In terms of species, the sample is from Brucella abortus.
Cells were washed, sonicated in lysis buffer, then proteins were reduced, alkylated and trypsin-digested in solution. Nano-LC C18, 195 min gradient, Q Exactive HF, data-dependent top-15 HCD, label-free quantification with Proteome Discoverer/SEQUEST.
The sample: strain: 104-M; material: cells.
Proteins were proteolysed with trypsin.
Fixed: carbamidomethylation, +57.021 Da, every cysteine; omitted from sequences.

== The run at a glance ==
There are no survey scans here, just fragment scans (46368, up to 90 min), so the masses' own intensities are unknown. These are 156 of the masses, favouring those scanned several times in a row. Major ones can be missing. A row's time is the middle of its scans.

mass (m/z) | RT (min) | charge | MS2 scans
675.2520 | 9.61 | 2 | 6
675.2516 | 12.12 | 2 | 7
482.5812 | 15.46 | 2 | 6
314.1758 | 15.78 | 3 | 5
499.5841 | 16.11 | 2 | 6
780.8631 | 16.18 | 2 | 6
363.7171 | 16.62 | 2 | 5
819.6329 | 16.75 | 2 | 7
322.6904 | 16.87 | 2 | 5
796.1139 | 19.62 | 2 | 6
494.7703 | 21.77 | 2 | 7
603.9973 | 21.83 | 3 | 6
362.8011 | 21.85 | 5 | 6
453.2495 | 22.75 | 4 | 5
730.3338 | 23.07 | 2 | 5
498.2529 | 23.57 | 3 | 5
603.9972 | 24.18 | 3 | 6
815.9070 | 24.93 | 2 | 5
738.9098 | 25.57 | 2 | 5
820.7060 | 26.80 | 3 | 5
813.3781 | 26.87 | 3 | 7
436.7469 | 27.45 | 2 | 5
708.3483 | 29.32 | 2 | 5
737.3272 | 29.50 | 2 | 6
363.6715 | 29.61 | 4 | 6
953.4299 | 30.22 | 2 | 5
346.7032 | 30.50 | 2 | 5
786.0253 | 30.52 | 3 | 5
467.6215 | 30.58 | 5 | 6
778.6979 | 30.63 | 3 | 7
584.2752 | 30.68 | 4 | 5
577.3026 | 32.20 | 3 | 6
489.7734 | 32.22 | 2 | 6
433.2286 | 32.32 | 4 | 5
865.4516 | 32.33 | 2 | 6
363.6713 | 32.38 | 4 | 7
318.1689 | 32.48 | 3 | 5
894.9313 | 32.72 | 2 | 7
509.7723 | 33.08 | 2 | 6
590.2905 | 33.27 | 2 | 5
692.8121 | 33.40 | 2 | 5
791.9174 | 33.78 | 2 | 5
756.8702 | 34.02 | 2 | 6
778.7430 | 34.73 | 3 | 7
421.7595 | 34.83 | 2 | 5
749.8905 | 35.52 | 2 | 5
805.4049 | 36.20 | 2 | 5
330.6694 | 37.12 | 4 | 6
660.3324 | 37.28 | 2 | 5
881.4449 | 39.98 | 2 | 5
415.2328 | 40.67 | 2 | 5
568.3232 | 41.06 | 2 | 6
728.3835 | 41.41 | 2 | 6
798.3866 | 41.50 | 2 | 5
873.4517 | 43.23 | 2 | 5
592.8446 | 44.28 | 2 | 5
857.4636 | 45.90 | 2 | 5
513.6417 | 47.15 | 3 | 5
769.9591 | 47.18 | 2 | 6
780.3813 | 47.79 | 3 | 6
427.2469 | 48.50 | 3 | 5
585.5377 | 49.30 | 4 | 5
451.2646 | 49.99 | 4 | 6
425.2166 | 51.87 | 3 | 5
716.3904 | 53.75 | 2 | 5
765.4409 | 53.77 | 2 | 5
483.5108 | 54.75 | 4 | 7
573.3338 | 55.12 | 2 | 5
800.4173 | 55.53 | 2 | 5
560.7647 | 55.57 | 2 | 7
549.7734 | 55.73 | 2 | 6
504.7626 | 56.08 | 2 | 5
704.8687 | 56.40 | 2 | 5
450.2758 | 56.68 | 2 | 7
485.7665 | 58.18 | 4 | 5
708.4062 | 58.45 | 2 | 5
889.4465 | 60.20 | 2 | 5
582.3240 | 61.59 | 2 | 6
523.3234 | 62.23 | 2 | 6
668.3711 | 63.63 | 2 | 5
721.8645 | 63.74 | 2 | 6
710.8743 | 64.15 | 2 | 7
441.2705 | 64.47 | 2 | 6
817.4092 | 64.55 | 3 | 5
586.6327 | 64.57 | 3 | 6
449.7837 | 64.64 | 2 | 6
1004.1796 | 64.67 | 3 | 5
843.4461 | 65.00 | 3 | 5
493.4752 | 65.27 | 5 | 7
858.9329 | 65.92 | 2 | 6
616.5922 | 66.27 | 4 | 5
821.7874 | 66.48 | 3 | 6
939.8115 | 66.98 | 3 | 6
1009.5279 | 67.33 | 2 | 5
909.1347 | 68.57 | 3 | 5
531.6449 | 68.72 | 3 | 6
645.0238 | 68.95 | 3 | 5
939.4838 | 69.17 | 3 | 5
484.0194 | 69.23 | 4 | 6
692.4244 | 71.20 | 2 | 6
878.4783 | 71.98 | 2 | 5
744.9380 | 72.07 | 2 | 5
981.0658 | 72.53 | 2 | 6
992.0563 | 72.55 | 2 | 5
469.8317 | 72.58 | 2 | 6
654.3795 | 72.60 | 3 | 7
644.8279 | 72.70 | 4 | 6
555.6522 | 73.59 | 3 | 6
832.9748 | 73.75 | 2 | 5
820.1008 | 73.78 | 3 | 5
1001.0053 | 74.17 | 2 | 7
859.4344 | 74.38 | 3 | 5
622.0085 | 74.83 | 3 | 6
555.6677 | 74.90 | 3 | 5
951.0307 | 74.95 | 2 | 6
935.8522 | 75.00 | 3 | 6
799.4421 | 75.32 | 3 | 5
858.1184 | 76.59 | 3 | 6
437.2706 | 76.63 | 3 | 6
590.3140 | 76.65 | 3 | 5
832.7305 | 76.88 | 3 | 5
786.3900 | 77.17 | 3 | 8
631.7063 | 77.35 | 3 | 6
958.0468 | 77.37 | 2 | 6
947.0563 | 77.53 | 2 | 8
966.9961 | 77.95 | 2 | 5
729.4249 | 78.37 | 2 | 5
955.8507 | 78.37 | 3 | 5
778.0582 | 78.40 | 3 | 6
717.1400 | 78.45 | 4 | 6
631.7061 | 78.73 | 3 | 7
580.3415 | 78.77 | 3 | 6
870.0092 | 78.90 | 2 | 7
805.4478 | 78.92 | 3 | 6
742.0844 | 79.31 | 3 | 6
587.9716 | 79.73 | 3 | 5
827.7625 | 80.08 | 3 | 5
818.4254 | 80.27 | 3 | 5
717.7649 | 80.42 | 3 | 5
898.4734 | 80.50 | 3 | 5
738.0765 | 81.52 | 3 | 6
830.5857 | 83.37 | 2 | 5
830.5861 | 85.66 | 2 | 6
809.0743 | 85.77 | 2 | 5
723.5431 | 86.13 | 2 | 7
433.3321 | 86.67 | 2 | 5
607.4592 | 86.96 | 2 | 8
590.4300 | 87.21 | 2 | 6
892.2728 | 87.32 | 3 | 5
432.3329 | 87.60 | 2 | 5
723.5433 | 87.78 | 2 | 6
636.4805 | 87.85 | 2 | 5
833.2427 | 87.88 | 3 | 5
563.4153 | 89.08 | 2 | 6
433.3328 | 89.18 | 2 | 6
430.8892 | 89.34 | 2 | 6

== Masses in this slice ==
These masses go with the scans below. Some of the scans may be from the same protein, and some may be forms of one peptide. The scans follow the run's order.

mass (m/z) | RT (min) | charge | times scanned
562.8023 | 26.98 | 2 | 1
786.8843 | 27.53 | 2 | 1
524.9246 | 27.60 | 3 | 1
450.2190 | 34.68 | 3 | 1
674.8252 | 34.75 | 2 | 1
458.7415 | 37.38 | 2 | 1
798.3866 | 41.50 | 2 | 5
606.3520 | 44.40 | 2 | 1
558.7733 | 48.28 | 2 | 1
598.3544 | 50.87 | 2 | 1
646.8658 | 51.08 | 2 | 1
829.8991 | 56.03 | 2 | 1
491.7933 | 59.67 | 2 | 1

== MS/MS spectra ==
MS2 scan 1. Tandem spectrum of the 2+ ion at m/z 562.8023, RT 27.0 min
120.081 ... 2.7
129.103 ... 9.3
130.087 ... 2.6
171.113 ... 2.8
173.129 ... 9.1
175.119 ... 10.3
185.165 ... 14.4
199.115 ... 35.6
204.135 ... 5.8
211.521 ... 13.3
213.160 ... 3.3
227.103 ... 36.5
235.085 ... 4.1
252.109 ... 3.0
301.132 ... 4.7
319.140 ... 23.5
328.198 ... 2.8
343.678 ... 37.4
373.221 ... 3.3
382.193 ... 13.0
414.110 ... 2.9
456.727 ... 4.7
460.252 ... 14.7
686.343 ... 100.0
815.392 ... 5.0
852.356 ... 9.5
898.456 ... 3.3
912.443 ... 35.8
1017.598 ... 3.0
Rank 1: LVPEPESPTR
Conf.: 0.99
Other candidates: -
Source protein: Deoxyguanosinetriphosphate triphosphohydrolase-like protein (BruAb1_0888, Q57DN1)
Peaks accounted for: 175.119 y1, 185.165 a2, 213.160 b2, 227.103 internal-PE, 343.678 y6++, 373.221 y3, 456.727 y8++, 460.252 y4, 686.343 y6, 815.392 y7, 912.443 y8

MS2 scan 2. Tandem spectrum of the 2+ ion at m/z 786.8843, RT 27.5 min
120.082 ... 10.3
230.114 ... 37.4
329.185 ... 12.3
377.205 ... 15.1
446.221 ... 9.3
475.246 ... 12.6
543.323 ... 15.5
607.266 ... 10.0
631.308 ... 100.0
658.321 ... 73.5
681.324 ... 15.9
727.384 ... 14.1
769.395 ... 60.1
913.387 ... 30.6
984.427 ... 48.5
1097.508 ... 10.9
Rank 1: TQVFIAHEGDHYR
Conf.: 0.99
Other candidates: -
Source protein: Deoxyguanosinetriphosphate triphosphohydrolase-like protein (BruAb1_0888, Q57DN1)
Peaks accounted for: 120.082 imm(F), 230.114 b2, 329.185 b3, 475.246 y3, 913.387 y7, 984.427 y8, 1097.508 y9

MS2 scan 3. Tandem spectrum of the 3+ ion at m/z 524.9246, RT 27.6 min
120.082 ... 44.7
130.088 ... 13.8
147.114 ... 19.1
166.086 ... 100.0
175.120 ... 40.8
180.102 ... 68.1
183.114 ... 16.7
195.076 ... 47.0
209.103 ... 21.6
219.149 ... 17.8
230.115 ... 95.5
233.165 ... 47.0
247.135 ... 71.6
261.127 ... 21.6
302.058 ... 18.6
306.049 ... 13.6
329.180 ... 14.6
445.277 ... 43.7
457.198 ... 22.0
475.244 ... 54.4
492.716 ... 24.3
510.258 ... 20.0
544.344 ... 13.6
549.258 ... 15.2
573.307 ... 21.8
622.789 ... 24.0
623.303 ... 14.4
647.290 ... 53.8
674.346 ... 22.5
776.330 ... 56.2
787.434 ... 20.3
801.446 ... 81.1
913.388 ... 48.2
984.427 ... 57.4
Same neutral mass as scan 2, at another charge and at about the same time. The peaks in common include scan 2's b2, b3, y3, y7 and y8.
Rank 1: TQVFIAHEGDHYR
Conf.: 0.99
Other candidates: -
Source protein: Deoxyguanosinetriphosphate triphosphohydrolase-like protein (BruAb1_0888, Q57DN1)
Peaks accounted for: 120.082 imm(F), 175.120 y1, 209.103 internal-AH, 230.115 b2, 329.180 b3, 457.198 y7++, 475.244 y3, 492.716 y8++, 549.258 y9++, 622.789 y10++, 647.290 y5, 776.330 y6, 913.388 y7, 984.427 y8

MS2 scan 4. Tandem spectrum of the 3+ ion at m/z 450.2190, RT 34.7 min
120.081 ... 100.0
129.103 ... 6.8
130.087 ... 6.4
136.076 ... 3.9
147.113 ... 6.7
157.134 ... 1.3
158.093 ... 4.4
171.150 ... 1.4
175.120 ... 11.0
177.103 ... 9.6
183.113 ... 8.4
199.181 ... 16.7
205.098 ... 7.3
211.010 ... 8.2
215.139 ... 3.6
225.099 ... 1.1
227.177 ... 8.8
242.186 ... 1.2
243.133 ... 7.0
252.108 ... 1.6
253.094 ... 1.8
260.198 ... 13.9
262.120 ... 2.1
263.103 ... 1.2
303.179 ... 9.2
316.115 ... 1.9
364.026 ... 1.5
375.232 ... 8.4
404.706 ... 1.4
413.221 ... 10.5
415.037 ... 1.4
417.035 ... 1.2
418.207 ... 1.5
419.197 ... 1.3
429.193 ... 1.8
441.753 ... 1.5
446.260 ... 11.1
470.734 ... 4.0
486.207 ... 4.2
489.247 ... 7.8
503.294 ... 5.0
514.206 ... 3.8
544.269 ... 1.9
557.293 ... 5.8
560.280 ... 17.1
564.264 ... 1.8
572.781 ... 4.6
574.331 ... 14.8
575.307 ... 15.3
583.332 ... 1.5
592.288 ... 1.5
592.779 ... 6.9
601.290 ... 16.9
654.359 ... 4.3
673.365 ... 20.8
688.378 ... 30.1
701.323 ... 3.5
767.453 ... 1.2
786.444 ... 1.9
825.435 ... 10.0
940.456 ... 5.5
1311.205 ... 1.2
Rank 1: FGGFDHNAQSLR
Conf.: 0.99
Other candidates: -
Source protein: Deoxyguanosinetriphosphate triphosphohydrolase-like protein (BruAb1_0888, Q57DN1)
Peaks accounted for: 120.081 imm(F), 158.093 y1-NH3, 175.120 y1, 177.103 a2, 205.098 b2, 225.099 internal-DH-CO, 252.108 internal-HN, 253.094 internal-DH, 262.120 b3, 263.103 internal-FD, 375.232 y3, 404.706 y7-NH3++, 413.221 y7++, 470.734 y8++, 503.294 y4, 514.206 internal-FDHN, 544.269 y9++, 564.264 y10-NH3++, 572.781 y10++, 574.331 y5, 592.288 y11-H2O++, 592.779 y11-NH3++, 601.290 y11++, 688.378 y6, 825.435 y7, 940.456 y8
Probable co-eluting peptide: LLIAADGAR [z=2] - 227.177 b2, 303.179 y3, 418.207 y4, 560.280 y6, 673.365 y7, 786.444 y8

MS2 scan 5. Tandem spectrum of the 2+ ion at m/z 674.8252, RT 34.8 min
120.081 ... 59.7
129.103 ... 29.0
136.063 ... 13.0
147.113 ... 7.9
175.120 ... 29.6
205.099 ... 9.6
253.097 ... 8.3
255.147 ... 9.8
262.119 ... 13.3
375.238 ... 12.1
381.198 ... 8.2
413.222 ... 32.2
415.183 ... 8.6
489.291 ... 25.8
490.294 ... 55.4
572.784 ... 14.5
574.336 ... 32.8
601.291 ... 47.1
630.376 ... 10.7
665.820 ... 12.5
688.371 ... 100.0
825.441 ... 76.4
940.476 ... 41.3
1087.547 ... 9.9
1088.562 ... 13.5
Same neutral mass as scan 4, in a different charge state and at about the same time. Recurring here: scan 4's y3, y5, y6, y7, y7++, y8, y10++ and y11++.
Rank 1: FGGFDHNAQSLR
Conf.: 0.99
Other candidates: -
Source protein: Deoxyguanosinetriphosphate triphosphohydrolase-like protein (BruAb1_0888, Q57DN1)
Peaks accounted for: 120.081 imm(F), 175.120 y1, 205.099 b2, 253.097 internal-DH, 262.119 b3, 375.238 y3, 413.222 y7++, 572.784 y10++, 574.336 y5, 601.291 y11++, 665.820 precursor-H2O++, 688.371 y6, 825.441 y7, 940.476 y8, 1087.547 y9

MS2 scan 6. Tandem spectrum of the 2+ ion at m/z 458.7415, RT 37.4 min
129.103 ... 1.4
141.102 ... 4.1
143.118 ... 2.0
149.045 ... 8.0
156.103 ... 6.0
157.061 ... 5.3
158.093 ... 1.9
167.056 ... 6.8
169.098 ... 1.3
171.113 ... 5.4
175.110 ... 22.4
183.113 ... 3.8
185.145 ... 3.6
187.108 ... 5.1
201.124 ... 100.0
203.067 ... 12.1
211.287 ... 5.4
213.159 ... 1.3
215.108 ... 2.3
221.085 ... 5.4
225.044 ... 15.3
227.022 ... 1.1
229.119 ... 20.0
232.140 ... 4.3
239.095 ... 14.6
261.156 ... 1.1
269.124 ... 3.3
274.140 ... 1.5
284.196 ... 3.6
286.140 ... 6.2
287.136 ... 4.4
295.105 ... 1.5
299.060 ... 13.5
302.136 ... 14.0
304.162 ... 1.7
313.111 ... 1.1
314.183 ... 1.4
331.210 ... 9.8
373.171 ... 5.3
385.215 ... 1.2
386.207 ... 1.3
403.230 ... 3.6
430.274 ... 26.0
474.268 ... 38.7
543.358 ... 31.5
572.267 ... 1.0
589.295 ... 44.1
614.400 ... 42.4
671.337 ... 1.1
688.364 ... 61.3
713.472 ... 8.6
Rank 1: DIVDAVER
Conf.: 0.99
Other candidates: -
Source protein: PTS system, IIA component (BruAb1_2069, Q57AG5)
Peaks accounted for: 143.118 internal-AV-CO, 158.093 y1-NH3, 171.113 internal-AV, 201.124 a2, 213.159 internal-IV, 229.119 b2, 286.140 internal-VDA, 287.136 y2-NH3, 304.162 y2, 386.207 y3-NH3, 403.230 y3, 474.268 y4, 572.267 y5-NH3, 589.295 y5, 671.337 y6-NH3, 688.364 y6
Probable co-eluting peptide: SDVALVVGR [z=2] - 203.067 b2, 232.140 y2, 302.136 b3, 331.210 y3, 373.171 b4, 614.400 y6, 713.472 y7

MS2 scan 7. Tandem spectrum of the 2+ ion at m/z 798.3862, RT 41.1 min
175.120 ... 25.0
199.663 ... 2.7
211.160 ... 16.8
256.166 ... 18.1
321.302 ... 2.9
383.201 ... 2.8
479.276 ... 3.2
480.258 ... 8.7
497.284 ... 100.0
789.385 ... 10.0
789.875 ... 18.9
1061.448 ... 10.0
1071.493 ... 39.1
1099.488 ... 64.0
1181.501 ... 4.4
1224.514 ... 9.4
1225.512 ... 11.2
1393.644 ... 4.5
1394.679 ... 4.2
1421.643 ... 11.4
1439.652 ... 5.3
Rank 1: not identified

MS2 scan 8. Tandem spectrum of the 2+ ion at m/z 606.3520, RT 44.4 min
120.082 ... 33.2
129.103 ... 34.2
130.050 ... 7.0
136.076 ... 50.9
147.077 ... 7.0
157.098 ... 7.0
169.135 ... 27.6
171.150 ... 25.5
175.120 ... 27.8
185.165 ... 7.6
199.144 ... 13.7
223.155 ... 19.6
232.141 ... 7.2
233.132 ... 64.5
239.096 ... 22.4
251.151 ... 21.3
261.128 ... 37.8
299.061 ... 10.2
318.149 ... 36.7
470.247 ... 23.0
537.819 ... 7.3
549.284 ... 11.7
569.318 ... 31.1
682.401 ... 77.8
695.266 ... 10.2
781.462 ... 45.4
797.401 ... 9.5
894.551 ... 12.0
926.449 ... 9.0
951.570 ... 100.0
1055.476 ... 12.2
Rank 1: M(ox)IGLVLVTHGR
Conf.: 0.99
Other candidates: -
Source protein: PTS system, IIA component (BruAb1_2069, Q57AG5)
Peaks accounted for: 175.120 y1, 232.141 y2, 233.132 a2, 261.128 b2, 318.149 b3, 470.247 y4, 569.318 y5, 682.401 y6, 781.462 y7, 894.551 y8, 951.570 y9

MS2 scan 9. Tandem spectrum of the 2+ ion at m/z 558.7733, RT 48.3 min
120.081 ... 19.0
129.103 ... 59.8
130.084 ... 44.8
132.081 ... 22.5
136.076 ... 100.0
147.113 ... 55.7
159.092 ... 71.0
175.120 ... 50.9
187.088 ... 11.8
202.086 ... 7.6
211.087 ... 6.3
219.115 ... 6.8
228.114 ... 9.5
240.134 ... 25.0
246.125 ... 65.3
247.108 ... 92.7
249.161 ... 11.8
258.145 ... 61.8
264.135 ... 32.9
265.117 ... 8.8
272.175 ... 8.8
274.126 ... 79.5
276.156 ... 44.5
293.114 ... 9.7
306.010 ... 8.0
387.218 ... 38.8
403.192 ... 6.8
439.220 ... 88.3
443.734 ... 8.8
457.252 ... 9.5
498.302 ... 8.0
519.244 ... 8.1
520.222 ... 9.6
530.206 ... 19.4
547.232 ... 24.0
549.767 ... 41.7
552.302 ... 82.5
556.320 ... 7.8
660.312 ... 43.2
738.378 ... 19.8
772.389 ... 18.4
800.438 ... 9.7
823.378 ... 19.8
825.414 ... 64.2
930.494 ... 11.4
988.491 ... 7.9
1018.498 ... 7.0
Rank 1: QYSWLYEK
Conf.: 0.99
Other candidates: -
Source protein: DUF6867 domain-containing protein (BruAb1_1768, Q57B98)
Peaks accounted for: 129.103 y1-H2O, 130.084 y1-NH3, 136.076 imm(Y), 147.113 y1, 159.092 imm(W), 258.145 y2-H2O, 264.135 a2, 265.117 internal-YE-CO, 276.156 y2, 293.114 internal-YE, 439.220 y3, 547.232 b4-H2O, 549.767 precursor-H2O++, 552.302 y4, 660.312 b5-H2O, 738.378 y5, 823.378 b6-H2O, 825.414 y6, 988.491 y7

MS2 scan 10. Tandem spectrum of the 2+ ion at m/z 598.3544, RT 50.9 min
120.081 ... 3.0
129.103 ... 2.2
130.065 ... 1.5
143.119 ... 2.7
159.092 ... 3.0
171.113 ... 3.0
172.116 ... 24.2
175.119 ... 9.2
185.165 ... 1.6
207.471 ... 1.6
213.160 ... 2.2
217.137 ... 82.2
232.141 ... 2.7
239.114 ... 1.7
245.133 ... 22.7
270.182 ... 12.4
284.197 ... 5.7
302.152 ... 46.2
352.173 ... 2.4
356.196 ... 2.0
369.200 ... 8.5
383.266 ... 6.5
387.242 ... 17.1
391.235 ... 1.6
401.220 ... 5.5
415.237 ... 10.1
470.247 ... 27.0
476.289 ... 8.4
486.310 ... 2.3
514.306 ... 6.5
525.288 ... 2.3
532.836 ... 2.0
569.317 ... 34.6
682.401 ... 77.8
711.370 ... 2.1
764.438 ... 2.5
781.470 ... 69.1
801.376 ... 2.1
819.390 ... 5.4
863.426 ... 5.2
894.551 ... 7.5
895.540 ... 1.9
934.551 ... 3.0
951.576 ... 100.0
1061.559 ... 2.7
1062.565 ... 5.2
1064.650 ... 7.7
Against scan 8, this peptide measures about 16.00 Da lighter. Recurring here: scan 8's y1, y2, y4, y5, y6, y7, y8 and y9. Moved by the same mass: scan 8's b2 to 245.133, b3 to 302.152.
Rank 1: MIGLVLVTHGR
Conf.: 0.99
Other candidates: -
Source protein: PTS system, IIA component (BruAb1_2069, Q57AG5)
Peaks accounted for: 143.119 internal-IG-CO, 171.113 internal-IG, 175.119 y1, 185.165 internal-LV-CO, 213.160 internal-LV, 217.137 a2, 232.141 y2, 239.114 internal-TH, 245.133 b2, 270.182 internal-GLV, 284.197 internal-IGL, 302.152 b3, 352.173 y3-NH3, 369.200 y3, 383.266 internal-IGLV, 387.242 a4, 391.235 y7++, 415.237 b4, 470.247 y4, 476.289 y9++, 486.310 a5, 514.306 b5, 532.836 y10++, 569.317 y5, 682.401 y6, 764.438 y7-NH3, 781.470 y7, 894.551 y8, 934.551 y9-NH3, 951.576 y9, 1064.650 y10

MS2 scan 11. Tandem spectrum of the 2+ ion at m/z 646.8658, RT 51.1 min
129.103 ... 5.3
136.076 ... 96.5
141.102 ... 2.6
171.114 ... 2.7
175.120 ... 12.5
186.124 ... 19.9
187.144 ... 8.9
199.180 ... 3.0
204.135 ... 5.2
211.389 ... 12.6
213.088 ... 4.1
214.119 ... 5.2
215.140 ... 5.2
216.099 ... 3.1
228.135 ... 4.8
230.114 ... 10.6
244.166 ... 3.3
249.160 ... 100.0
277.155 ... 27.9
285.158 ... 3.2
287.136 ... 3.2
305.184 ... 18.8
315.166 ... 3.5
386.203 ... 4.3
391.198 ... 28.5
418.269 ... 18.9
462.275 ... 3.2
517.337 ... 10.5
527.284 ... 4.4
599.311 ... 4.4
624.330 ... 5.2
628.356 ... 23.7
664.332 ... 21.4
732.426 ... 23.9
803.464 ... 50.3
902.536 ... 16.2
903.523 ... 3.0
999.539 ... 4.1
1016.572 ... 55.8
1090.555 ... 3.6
Rank 1: YINVASQVLTGK
Conf.: 0.99
Other candidates: -
Source protein: PTS system, IIA component (BruAb1_2069, Q57AG5)
Peaks accounted for: 129.103 y1-H2O, 136.076 imm(Y), 171.114 internal-VA, 186.124 y2-H2O, 187.144 internal-LT-CO, 204.135 y2, 214.119 internal-NV, 215.140 internal-LT, 216.099 internal-SQ, 228.135 internal-IN, 249.160 a2, 277.155 b2, 285.158 internal-NVA, 287.136 internal-ASQ, 305.184 y3, 315.166 internal-SQV, 386.203 internal-VASQ, 391.198 b3, 418.269 y4, 517.337 y5, 732.426 y7, 803.464 y8, 902.536 y9, 999.539 y10-NH3, 1016.572 y10

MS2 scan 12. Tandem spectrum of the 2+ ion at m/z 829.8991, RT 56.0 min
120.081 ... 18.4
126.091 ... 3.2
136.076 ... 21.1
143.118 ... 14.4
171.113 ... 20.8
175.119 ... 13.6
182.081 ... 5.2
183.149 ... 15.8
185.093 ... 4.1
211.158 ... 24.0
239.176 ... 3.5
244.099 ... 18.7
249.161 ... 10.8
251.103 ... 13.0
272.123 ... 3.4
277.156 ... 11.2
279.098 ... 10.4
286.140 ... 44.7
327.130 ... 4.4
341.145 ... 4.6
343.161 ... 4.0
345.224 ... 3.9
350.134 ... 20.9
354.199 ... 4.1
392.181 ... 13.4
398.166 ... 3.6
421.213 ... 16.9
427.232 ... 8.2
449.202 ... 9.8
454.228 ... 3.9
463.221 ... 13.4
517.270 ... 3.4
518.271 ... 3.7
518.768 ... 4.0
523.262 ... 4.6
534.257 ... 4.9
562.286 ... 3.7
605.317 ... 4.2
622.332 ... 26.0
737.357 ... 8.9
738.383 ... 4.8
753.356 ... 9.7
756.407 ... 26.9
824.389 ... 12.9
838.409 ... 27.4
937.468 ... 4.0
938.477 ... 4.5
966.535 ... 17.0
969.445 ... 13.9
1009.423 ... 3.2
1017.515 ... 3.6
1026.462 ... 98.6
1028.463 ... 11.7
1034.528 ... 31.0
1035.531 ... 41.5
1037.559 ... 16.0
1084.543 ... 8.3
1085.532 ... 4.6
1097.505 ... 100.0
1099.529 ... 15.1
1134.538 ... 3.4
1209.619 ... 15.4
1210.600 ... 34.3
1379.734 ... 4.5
Rank 1: VADYLAGMTDNYAVR
Conf.: 0.99
Other candidates: -
Source protein: Deoxyguanosinetriphosphate triphosphohydrolase-like protein (BruAb1_0888, Q57DN1)
Peaks accounted for: 136.076 imm(Y), 143.118 a2, 171.113 b2, 175.119 y1, 249.161 internal-YL-CO, 251.103 internal-DY-CO, 277.156 internal-YL, 279.098 internal-DY, 286.140 b3, 345.224 y3, 350.134 internal-ADY, 392.181 internal-DYL, 449.202 b4, 463.221 internal-ADYL, 562.286 b5, 622.332 y5, 737.357 y6, 838.409 y7, 969.445 y8, 1026.462 y9, 1097.505 y10, 1210.600 y11

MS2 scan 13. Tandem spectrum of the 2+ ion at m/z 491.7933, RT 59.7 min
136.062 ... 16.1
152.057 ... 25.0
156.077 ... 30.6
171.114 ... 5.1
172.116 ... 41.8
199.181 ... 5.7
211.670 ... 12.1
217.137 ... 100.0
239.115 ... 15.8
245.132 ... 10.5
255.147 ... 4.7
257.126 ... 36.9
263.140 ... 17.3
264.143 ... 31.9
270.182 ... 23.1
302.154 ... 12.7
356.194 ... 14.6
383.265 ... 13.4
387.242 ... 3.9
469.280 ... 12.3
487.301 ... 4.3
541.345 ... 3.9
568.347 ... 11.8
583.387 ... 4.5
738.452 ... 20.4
Compared with scan 10, this peptide measures about 213.12 Da lighter. The peaks in common include scan 10's b2 and b3. Shifted by that mass: that scan's y3 to 156.077 (y1 here), y4 to 257.126 (y2 here), y5 to 356.194 (y3 here), y6 to 469.280 (y4 here), y7 to 568.347 (y5 here).
Rank 1: MIGLVLVTH
Conf.: 0.99
Other candidates: -
Source protein: PTS system, IIA component (BruAb1_2069, Q57AG5)
Peaks accounted for: 156.077 y1, 171.114 internal-IG, 217.137 a2, 239.115 y2-H2O, 245.132 b2, 257.126 y2, 270.182 internal-GLV, 302.154 b3, 356.194 y3, 383.265 internal-IGLV, 469.280 y4, 568.347 y5, 738.452 y7

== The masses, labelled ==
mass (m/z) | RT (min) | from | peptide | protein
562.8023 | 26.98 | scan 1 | LVPEPESPTR | BruAb1_0888
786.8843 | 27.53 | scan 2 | TQVFIAHEGDHYR | BruAb1_0888
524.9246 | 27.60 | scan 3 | TQVFIAHEGDHYR | BruAb1_0888
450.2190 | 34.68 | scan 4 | FGGFDHNAQSLR | BruAb1_0888
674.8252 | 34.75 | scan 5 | FGGFDHNAQSLR | BruAb1_0888
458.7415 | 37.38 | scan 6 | DIVDAVER | PTS system, IIA component (Q57AG5)
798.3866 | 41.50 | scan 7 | unknown | -
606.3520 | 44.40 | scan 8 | M(ox)IGLVLVTHGR | PTS system, IIA component (Q57AG5)
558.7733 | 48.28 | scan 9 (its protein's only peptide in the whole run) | QYSWLYEK | DUF6867 domain-containing protein (Q57B98) (rests on one peptide)
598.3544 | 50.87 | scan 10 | MIGLVLVTHGR | PTS system, IIA component (Q57AG5)
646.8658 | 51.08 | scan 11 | YINVASQVLTGK | PTS system, IIA component (Q57AG5)
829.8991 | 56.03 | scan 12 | VADYLAGMTDNYAVR | BruAb1_0888
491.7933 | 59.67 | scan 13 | MIGLVLVTH | PTS system, IIA component (Q57AG5)

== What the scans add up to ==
- Scans 1, 2, 3, 4, 5 and 12: 4 peptides of Deoxyguanosinetriphosphate triphosphohydrolase-like protein (BruAb1_0888, Q57DN1). These scans cover residues 27-36, 59-71, 127-138 and 375-389 of its 402 residues.
- Scans 6, 8, 10, 11 and 13: 4 peptides of PTS system, IIA component (BruAb1_2069, Q57AG5). These scans cover residues 1-11, 47-54 and 122-133 of its 133 residues.